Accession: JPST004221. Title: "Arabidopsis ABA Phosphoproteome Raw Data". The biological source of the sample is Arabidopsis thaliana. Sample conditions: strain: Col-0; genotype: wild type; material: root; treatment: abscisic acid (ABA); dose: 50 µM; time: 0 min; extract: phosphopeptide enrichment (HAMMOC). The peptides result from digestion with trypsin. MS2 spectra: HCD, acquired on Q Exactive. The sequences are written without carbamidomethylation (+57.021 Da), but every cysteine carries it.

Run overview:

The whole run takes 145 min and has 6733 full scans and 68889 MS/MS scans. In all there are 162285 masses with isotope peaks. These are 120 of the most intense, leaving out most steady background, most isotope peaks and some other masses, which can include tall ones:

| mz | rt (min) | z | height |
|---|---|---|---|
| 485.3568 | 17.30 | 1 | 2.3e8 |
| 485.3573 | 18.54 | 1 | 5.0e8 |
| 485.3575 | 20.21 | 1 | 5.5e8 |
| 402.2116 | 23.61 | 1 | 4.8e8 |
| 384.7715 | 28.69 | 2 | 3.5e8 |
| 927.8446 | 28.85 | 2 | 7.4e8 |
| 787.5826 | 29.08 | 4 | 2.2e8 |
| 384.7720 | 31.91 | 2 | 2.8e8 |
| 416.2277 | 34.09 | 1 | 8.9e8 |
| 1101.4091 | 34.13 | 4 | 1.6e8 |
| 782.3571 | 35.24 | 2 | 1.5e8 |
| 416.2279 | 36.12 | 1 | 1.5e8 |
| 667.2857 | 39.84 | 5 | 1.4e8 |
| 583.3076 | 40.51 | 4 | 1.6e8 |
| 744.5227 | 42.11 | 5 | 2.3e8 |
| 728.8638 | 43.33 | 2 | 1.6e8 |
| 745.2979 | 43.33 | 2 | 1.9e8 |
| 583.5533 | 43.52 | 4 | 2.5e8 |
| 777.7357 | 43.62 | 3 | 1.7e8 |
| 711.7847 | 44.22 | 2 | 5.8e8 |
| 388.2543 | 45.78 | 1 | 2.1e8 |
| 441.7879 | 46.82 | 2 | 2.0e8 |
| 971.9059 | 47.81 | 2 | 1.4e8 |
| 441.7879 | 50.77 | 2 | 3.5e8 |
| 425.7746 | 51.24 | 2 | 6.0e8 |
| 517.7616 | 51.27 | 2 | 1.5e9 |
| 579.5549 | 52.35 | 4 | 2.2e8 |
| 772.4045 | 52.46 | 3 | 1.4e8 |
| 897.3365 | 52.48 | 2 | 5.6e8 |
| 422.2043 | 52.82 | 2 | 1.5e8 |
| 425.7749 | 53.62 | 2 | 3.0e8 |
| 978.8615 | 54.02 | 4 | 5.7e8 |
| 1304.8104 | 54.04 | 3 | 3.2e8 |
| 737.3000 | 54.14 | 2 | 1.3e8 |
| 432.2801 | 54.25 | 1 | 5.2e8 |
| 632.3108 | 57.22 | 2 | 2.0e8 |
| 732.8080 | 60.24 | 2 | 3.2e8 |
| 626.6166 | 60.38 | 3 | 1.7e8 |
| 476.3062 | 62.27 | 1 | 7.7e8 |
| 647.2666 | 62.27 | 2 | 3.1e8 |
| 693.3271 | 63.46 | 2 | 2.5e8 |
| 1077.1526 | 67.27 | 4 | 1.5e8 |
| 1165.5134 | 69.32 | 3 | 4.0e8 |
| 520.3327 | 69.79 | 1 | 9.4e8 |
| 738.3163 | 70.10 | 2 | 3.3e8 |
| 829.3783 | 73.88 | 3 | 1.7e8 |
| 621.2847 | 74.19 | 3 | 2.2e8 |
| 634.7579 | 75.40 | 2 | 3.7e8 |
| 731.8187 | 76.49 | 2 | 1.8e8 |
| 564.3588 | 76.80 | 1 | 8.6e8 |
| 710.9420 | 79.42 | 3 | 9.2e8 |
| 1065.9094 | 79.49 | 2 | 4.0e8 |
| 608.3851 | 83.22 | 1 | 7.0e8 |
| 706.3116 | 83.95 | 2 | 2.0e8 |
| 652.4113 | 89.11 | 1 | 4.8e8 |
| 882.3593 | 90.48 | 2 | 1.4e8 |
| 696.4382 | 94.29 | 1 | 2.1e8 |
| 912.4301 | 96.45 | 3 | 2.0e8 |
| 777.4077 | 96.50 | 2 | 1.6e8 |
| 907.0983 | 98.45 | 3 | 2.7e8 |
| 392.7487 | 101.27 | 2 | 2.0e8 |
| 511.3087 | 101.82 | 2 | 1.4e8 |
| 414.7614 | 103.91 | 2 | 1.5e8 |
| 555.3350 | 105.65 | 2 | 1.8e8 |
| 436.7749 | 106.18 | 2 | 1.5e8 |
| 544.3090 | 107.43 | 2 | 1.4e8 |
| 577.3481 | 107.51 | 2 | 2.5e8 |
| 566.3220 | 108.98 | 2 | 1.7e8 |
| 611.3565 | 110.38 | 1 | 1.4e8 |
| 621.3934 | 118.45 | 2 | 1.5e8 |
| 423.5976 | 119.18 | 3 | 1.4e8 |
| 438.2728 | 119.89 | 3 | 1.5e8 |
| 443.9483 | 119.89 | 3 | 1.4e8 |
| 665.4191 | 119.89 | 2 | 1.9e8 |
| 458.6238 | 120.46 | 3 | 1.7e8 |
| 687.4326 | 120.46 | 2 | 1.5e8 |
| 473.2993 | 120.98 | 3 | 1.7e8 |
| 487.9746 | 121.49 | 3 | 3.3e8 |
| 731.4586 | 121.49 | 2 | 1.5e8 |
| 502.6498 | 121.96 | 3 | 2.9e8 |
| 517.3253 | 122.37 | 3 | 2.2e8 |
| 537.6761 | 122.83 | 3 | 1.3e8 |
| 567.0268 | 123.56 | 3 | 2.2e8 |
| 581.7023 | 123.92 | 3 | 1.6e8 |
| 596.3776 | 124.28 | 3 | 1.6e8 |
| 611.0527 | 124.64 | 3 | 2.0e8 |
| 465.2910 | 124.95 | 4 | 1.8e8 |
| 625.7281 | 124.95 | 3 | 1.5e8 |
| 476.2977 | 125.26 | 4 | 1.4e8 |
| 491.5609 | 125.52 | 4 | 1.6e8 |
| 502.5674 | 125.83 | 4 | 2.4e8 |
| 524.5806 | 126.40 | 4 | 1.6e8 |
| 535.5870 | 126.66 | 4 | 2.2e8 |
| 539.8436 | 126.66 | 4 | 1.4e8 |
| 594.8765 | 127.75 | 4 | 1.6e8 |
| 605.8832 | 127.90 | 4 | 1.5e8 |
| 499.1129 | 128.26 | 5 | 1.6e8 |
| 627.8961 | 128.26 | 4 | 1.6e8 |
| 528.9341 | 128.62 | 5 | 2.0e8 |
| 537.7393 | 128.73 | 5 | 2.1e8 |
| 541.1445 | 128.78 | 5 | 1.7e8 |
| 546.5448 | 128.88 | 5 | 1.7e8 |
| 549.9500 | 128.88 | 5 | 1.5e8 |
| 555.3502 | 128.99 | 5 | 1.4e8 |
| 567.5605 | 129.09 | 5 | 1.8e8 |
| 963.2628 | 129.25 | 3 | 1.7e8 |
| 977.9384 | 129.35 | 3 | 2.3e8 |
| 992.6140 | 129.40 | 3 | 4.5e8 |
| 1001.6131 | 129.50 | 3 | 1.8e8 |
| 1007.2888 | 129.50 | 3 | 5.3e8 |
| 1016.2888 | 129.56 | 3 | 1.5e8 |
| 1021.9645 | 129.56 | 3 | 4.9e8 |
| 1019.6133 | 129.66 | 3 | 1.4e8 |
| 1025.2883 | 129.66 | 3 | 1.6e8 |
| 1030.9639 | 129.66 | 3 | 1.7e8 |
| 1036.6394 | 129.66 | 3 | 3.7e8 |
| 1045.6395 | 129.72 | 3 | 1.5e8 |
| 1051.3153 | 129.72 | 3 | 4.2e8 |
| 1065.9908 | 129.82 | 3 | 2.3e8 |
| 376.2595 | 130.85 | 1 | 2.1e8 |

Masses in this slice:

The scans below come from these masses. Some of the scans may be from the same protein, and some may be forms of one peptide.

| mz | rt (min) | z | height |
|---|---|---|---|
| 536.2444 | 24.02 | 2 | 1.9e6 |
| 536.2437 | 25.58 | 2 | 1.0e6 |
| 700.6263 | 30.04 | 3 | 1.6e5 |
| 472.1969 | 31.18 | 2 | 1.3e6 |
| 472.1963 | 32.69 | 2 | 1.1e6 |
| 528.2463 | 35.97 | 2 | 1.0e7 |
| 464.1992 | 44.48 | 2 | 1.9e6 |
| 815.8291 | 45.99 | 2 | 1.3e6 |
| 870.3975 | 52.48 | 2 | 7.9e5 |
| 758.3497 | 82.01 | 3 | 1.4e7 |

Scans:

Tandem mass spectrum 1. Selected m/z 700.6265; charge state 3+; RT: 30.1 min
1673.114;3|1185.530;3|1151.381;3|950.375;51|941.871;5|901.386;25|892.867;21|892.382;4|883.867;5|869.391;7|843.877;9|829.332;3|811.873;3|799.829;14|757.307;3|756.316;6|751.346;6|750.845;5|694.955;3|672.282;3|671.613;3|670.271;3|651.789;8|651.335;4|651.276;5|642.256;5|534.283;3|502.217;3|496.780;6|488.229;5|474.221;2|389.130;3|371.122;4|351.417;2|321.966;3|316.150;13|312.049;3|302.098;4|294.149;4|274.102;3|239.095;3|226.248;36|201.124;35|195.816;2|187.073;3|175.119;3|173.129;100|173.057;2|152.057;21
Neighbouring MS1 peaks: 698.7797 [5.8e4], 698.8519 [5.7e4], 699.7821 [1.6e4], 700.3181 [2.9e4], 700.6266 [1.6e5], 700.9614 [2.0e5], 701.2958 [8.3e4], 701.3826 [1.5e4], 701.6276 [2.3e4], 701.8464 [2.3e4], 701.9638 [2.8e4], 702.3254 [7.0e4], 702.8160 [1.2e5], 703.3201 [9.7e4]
What each peak is: 294.149 y2 | 488.229 y4 | 642.256 y11++ | 756.316 y13++ | 799.829 y14++ | 892.867 y16++ | 950.375 y17++ | 671.613 y18+++ | 201.124 b2 | 316.150 b3 | 502.217 b5 | 1185.530 y11-H3PO4 | 750.845 y14-H3PO4++ | 843.877 y16-H3PO4++ | 901.386 y17-H3PO4++ | 941.871 y17-NH3++ | 173.129 a2 | 474.221 a5 | 694.955 parent-NH3+++ | 173.057 DG internal | 187.073 GE internal | 274.102 GES internal | 302.098 DGE internal | 389.130 DGES internal | 751.346 y14-H3PO4++ iso1
Assignment: SLDGESLDAEENS[+79.9663]GKGHM[+15.9949]K
Confidence: highly likely, 90%
Other candidates: none in contention
Protein: C2 domain-containing protein At1g53590 (NTMC2T6.1, Q93XX4)

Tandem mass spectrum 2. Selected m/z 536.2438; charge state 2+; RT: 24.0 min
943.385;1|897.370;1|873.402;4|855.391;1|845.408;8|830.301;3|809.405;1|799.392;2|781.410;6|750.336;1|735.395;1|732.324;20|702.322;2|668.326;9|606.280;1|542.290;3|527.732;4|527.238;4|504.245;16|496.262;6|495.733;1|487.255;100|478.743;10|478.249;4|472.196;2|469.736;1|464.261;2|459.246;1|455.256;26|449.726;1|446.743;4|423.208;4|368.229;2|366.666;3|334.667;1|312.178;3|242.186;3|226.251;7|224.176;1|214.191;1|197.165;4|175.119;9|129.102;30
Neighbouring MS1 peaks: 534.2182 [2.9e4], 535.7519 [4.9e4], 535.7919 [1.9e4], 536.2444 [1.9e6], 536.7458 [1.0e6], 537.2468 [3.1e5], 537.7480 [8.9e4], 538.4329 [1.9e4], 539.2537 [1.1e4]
What each peak is: 175.119 y1 | 312.178 y2 | 459.246 y3 | 606.280 y4 | 830.301 y6 | 943.385 y7 | 472.196 y7++ | 242.186 b2 | 897.370 b7 | 732.324 y6-H3PO4 | 366.666 y6-H3PO4++ | 845.408 y7-H3PO4 | 423.208 y7-H3PO4++ | 224.176 b2-H2O | 368.229 b4-H3PO4 | 799.392 b7-H3PO4 | 214.191 a2 | 487.255 parent-H3PO4++ | 504.245 parent-CH4SO++ | 527.238 parent-H2O++ | 527.732 parent-NH3++
Assignment: KIGS[+79.9663]M[+15.9949]FHR
Confidence: almost certain, 99%
Other candidates: none in contention
Protein: C2 domain-containing protein At1g53590 (NTMC2T6.1, Q93XX4)

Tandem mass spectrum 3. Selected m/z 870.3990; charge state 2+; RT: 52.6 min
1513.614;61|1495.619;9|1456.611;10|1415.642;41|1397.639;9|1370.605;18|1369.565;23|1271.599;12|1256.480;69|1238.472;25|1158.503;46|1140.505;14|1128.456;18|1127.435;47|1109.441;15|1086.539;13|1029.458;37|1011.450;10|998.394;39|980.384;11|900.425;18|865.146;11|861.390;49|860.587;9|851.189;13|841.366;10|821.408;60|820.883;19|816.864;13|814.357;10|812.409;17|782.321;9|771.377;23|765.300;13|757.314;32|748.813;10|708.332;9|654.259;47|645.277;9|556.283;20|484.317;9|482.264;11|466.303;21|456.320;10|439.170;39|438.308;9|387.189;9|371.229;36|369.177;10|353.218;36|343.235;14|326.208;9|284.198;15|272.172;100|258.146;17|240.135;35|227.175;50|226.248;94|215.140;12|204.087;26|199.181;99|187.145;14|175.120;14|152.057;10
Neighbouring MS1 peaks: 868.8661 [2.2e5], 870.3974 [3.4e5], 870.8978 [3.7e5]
What each peak is: 175.120 y1 | 272.172 y2 | 439.170 y3 | 654.259 y5 | 782.321 y6 | 998.394 y8 | 1127.435 y9 | 1256.480 y10 | 1369.565 y11 | 1456.611 y12 | 1513.614 y13 | 757.314 y13++ | 227.175 b2 | 284.198 b3 | 371.229 b4 | 484.317 b5 | 1086.539 b10 | 556.283 y5-H3PO4 | 765.300 y6-NH3 | 771.377 y7-H3PO4 | 900.425 y8-H3PO4 | 980.384 y8-H2O | 1029.458 y9-H3PO4 | 1109.441 y9-H2O | 1158.503 y10-H3PO4 | 1238.472 y10-H2O | 1271.599 y11-H3PO4 | 1415.642 y13-H3PO4 | 1495.619 y13-H2O | 708.332 y13-H3PO4++ | 353.218 b4-H2O | 466.303 b5-H2O | 199.181 a2 | 343.235 a4 | 456.320 a5 | 821.408 parent-H3PO4++ | 861.390 parent-H2O++ | 240.135 IGS-H2O internal | 258.146 IGS internal | 387.189 GSIE internal
Assignment: LIGSIEEESQSQS[+79.9663]PR
Confidence: almost certain, 98%
Other candidates: none in contention
Protein: C2 domain-containing protein At1g53590 (NTMC2T6.1, Q93XX4)

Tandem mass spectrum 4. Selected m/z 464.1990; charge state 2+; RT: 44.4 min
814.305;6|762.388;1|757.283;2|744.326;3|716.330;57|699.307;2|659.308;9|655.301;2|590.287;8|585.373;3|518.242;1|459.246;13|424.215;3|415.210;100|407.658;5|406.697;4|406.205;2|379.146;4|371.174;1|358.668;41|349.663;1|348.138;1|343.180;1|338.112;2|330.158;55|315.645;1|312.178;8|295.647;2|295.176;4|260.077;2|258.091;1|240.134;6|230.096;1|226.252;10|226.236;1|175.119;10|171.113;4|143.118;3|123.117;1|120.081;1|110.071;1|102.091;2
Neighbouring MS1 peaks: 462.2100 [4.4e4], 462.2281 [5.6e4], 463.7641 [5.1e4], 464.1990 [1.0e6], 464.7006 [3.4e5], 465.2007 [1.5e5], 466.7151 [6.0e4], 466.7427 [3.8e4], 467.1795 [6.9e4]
Compared with scan 2, the neutral mass is about 144.09 Da lighter. Shared peaks include that scan's y1, y2 and y3.
What each peak is: 175.119 y1 | 312.178 y2 | 459.246 y3 | 590.287 y4 | 295.647 y4++ | 757.283 y5 | 379.146 y5++ | 814.305 y6 | 407.658 y6++ | 171.113 b2 | 338.112 b3 | 659.308 y5-H3PO4 | 330.158 y5-H3PO4++ | 716.330 y6-H3PO4 | 358.668 y6-H3PO4++ | 240.134 b3-H3PO4 | 371.174 b4-H3PO4 | 518.242 b5-H3PO4 | 655.301 b6-H3PO4 | 143.118 a2 | 415.210 parent-H3PO4++ | 110.071 imm. H | 120.081 imm. F
Assignment: IGS[+79.9663]MFHR
Confidence: almost certain, 99%
Other candidates: none in contention
Protein: C2 domain-containing protein At1g53590 (NTMC2T6.1, Q93XX4)

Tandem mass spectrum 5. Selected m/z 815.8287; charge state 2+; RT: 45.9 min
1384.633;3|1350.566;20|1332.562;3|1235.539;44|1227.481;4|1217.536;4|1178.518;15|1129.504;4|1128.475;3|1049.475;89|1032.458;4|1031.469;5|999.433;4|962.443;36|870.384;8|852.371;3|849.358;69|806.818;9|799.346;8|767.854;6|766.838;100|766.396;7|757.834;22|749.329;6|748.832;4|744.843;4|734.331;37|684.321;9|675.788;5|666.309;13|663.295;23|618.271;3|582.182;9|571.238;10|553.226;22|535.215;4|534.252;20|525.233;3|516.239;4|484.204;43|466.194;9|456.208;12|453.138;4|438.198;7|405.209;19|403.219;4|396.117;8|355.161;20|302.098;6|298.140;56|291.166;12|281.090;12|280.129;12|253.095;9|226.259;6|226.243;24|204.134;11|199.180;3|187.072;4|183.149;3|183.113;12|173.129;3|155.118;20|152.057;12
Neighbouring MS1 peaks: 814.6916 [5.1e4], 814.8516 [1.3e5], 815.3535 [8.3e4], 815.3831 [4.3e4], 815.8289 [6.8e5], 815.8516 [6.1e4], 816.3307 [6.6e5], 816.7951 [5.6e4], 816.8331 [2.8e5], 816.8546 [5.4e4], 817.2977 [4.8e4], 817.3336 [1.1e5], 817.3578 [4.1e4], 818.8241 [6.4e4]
What each peak is: 204.134 y2 | 291.166 y3 | 405.209 y4 | 534.252 y5 | 663.295 y6 | 734.331 y7 | 849.358 y8 | 962.443 y9 | 1049.475 y10 | 1178.518 y11 | 1235.539 y12 | 618.271 y12++ | 1350.566 y13 | 675.788 y13++ | 281.090 b2 | 396.117 b3 | 453.138 b4 | 582.182 b5 | 516.239 y5-H2O | 1031.469 y10-H2O | 1032.458 y10-NH3 | 1217.536 y12-H2O | 1332.562 y13-H2O | 183.113 b2-H3PO4 | 298.140 b3-H3PO4 | 355.161 b4-H3PO4 | 484.204 b5-H3PO4 | 571.238 b6-H3PO4 | 684.321 b7-H3PO4 | 799.346 b8-H3PO4 | 870.384 b9-H3PO4 | 999.433 b10-H3PO4 | 1128.475 b11-H3PO4 | 253.095 a2 | 766.838 parent-H3PO4++ | 806.818 parent-H2O++ | 187.072 GE internal | 302.098 DGE internal
Assignment: S[+79.9663]LDGESLDAEENSGK
Confidence: almost certain, 99%
Other candidates: none in contention
Protein: C2 domain-containing protein At1g53590 (NTMC2T6.1, Q93XX4)

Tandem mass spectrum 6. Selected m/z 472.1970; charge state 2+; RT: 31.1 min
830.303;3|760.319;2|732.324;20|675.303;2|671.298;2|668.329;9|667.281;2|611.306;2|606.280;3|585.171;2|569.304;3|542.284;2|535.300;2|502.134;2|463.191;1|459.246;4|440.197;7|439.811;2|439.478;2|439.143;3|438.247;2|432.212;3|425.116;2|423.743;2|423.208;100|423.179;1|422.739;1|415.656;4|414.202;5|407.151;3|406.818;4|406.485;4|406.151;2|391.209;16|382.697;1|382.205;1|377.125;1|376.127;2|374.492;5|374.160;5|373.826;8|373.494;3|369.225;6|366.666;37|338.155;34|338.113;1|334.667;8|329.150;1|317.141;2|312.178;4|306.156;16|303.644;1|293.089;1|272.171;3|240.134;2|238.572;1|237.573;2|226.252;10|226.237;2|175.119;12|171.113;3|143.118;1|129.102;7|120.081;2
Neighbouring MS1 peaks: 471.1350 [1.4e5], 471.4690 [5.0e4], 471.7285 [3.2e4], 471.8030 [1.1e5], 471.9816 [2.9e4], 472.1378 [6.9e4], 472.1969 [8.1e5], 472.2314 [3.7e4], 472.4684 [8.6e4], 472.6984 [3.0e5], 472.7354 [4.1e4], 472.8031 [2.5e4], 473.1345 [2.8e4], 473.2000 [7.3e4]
Against scan 4, the neutral mass is about 16.00 Da heavier. Recurring here: scan 4's b2, b3, y1, y2 and y3. Moved by the same mass, divided by the ion's charge: that scan's y4 to 606.280, y4++ to 303.644, y6 to 830.303, y6++ to 415.656.
What each peak is: 175.119 y1 | 312.178 y2 | 459.246 y3 | 606.280 y4 | 303.644 y4++ | 830.303 y6 | 415.656 y6++ | 171.113 b2 | 338.113 b3 | 542.284 y4-CH4SO | 675.303 y5-H3PO4 | 338.155 y5-H3PO4++ | 732.324 y6-H3PO4 | 366.666 y6-H3PO4++ | 240.134 b3-H3PO4 | 671.298 b6-H3PO4 | 143.118 a2 | 423.208 parent-H3PO4++ | 440.197 parent-CH4SO++ | 463.191 parent-H2O++ | 120.081 imm. F
Assignment: IGS[+79.9663]M[+15.9949]FHR
Confidence: almost certain, 99%
Other candidates: none in contention
Protein: C2 domain-containing protein At1g53590 (NTMC2T6.1, Q93XX4)

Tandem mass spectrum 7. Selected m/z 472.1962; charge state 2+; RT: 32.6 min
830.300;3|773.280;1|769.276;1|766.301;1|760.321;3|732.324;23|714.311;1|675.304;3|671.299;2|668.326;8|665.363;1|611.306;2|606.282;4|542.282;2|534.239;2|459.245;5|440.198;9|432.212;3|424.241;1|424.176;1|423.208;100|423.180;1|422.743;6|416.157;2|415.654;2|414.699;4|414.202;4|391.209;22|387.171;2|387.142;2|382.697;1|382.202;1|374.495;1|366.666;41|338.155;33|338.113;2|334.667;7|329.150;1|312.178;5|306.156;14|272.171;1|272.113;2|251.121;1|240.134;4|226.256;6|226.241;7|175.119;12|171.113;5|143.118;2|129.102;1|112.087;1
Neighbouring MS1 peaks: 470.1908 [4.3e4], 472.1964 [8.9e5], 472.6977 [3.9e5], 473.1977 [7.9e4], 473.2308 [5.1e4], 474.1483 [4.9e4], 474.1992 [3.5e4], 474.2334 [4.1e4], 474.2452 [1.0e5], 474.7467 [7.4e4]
Same precursor as scan 6, but 2 min later. The peaks in common include that scan's b2, b3, y1, y2, y3, y4, y6 and y6++.
What each peak is: 175.119 y1 | 312.178 y2 | 459.245 y3 | 606.282 y4 | 773.280 y5 | 387.142 y5++ | 830.300 y6 | 415.654 y6++ | 171.113 b2 | 338.113 b3 | 769.276 b6 | 542.282 y4-CH4SO | 675.304 y5-H3PO4 | 338.155 y5-H3PO4++ | 732.324 y6-H3PO4 | 766.301 y6-CH4SO | 366.666 y6-H3PO4++ | 240.134 b3-H3PO4 | 387.171 b4-H3PO4 | 534.239 b5-H3PO4 | 671.299 b6-H3PO4 | 143.118 a2 | 423.208 parent-H3PO4++ | 440.198 parent-CH4SO++ | 112.087 imm. R-NH3
Assignment: IGS[+79.9663]M[+15.9949]FHR
Confidence: almost certain, 99%
Other candidates: none in contention
Protein: C2 domain-containing protein At1g53590 (NTMC2T6.1, Q93XX4)

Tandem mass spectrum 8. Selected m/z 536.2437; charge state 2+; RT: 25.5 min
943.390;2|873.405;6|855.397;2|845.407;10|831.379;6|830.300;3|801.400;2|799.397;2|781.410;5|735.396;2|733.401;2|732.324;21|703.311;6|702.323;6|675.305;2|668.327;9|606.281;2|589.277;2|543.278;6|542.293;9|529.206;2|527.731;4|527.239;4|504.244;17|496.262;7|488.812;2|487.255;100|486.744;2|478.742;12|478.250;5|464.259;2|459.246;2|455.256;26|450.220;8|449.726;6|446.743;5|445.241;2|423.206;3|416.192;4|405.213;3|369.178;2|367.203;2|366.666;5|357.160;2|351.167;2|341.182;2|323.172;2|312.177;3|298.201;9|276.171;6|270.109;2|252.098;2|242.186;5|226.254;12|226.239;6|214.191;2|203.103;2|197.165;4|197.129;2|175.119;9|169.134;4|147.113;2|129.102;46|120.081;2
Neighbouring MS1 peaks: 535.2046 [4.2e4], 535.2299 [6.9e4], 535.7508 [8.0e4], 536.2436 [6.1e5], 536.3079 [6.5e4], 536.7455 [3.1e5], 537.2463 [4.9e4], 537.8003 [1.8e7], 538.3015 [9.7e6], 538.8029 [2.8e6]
The same precursor as scan 2. Recurring here: that scan's b2, y1, y2, y3, y4, y6 and y7.
What each peak is: 175.119 y1 | 312.177 y2 | 459.246 y3 | 606.281 y4 | 830.300 y6 | 943.390 y7 | 242.186 b2 | 675.305 y5-H3PO4 | 732.324 y6-H3PO4 | 366.666 y6-H3PO4++ | 845.407 y7-H3PO4 | 423.206 y7-H3PO4++ | 799.397 b7-H3PO4 | 214.191 a2 | 487.255 parent-H3PO4++ | 504.244 parent-CH4SO++ | 527.239 parent-H2O++ | 527.731 parent-NH3++ | 120.081 imm. F
Assignment: KIGS[+79.9663]M[+15.9949]FHR
Confidence: almost certain, 99%
Other candidates: none in contention
Protein: C2 domain-containing protein At1g53590 (NTMC2T6.1, Q93XX4)

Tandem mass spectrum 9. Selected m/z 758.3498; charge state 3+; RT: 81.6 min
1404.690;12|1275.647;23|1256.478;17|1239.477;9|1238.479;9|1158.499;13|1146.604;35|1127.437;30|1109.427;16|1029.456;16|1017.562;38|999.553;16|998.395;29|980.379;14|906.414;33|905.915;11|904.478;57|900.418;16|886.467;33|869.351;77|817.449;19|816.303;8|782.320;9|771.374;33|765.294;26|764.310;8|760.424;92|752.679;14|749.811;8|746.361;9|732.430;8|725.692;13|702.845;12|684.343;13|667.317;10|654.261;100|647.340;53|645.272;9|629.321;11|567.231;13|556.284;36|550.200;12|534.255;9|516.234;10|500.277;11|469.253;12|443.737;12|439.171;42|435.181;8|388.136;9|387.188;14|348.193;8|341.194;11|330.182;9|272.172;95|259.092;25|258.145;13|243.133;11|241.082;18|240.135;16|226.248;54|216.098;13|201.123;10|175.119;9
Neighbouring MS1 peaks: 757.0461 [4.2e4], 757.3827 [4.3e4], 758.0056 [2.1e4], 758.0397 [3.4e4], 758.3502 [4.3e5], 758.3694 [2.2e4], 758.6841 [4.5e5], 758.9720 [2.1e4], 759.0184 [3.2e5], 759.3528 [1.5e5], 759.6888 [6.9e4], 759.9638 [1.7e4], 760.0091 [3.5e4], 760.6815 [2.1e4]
Compared with scan 3, this peptide measures about 533.24 Da heavier. Recurring here: scan 3's y1, y2, y3, y5, y6, y8, y9 and y10. Shifted by that mass: scan 3's b2 to 760.424 (b6 here), b3 to 817.449 (b7 here), b4 to 904.478 (b8 here), b5 to 1017.562 (b9 here).
What each peak is: 175.119 y1 | 272.172 y2 | 439.171 y3 | 567.231 y4 | 654.261 y5 | 782.320 y6 | 869.351 y7 | 435.181 y7++ | 998.395 y8 | 1127.437 y9 | 1256.478 y10 | 258.145 b2 | 387.188 b3 | 534.255 b4 | 647.340 b5 | 760.424 b6 | 817.449 b7 | 904.478 b8 | 1017.562 b9 | 1146.604 b10 | 1275.647 b11 | 1404.690 b12 | 702.845 b12++ | 746.361 b13++ | 341.194 y3-H3PO4 | 469.253 y4-H3PO4 | 550.200 y4-NH3 | 556.284 y5-H3PO4 | 684.343 y6-H3PO4 | 764.310 y6-H2O | 765.294 y6-NH3 | 771.374 y7-H3PO4 | 900.418 y8-H3PO4 | 980.379 y8-H2O | 1029.456 y9-H3PO4 | 1109.427 y9-H2O | 1158.499 y10-H3PO4 | 1238.479 y10-H2O | 240.135 b2-H2O | 886.467 b8-H2O | 443.737 b8-H2O++ | 999.553 b9-H2O | 500.277 b9-H2O++ | 732.430 a6 | 725.692 parent-H3PO4+++ | 752.679 parent-NH3+++ | 201.123 SI internal | 216.098 SQ internal | 241.082 EE-H2O internal | 243.133 IE internal | 259.092 EE internal | 388.136 EEE internal | 1239.477 y10-H2O iso1
Assignment: KEEFLIGSIEEESQSQS[+79.9663]PR
Confidence: almost certain, 99%
Other candidates: none in contention
Protein: C2 domain-containing protein At1g53590 (NTMC2T6.1, Q93XX4)

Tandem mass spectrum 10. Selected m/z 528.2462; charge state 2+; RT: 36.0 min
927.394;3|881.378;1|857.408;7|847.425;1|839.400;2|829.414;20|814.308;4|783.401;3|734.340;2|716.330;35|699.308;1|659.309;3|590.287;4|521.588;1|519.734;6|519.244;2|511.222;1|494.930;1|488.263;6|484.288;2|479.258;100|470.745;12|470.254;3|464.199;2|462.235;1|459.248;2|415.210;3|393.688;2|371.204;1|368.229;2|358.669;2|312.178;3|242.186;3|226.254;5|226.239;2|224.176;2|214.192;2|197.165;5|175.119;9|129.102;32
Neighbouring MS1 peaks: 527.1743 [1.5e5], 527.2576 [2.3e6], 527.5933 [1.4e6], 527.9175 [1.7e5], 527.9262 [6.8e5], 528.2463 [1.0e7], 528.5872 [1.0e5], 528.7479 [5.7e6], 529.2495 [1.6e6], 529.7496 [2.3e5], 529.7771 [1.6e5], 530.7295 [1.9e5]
Against scan 8, this peptide measures about 15.99 Da lighter. Recurring here: scan 8's b2, y1, y2 and y3. Shifted by that mass: that scan's y4 to 590.287, y6 to 814.308, y7 to 927.394.
What each peak is: 175.119 y1 | 312.178 y2 | 459.248 y3 | 590.287 y4 | 814.308 y6 | 927.394 y7 | 464.199 y7++ | 242.186 b2 | 881.378 b7 | 659.309 y5-H3PO4 | 716.330 y6-H3PO4 | 358.669 y6-H3PO4++ | 829.414 y7-H3PO4 | 415.210 y7-H3PO4++ | 224.176 b2-H2O | 368.229 b4-H3PO4 | 783.401 b7-H3PO4 | 214.192 a2 | 479.258 parent-H3PO4++ | 519.244 parent-H2O++ | 519.734 parent-NH3++
Assignment: KIGS[+79.9663]MFHR
Confidence: almost certain, 99%
Other candidates: none in contention
Protein: C2 domain-containing protein At1g53590 (NTMC2T6.1, Q93XX4)

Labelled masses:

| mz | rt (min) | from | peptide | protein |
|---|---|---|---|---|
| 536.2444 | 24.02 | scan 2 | KIGS[+79.9663]M[+15.9949]FHR | NTMC2T6.1 |
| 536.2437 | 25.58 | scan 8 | KIGS[+79.9663]M[+15.9949]FHR | NTMC2T6.1 |
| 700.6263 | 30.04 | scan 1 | SLDGESLDAEENS[+79.9663]GKGHM[+15.9949]K | NTMC2T6.1 |
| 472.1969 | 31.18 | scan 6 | IGS[+79.9663]M[+15.9949]FHR | NTMC2T6.1 |
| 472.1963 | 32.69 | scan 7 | IGS[+79.9663]M[+15.9949]FHR | NTMC2T6.1 |
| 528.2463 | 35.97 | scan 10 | KIGS[+79.9663]MFHR | NTMC2T6.1 |
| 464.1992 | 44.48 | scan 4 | IGS[+79.9663]MFHR | NTMC2T6.1 |
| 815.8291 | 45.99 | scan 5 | S[+79.9663]LDGESLDAEENSGK | NTMC2T6.1 |
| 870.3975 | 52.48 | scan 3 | LIGSIEEESQSQS[+79.9663]PR | NTMC2T6.1 |
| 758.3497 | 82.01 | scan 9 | KEEFLIGSIEEESQSQS[+79.9663]PR | NTMC2T6.1 |

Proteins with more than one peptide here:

- Scans 1, 2, 3, 4, 5, 6, 7, 8, 9 and 10: 6 peptides of C2 domain-containing protein At1g53590 (NTMC2T6.1, Q93XX4). These scans cover residues 521-528, 532-550 and 579-597 of its 751 residues.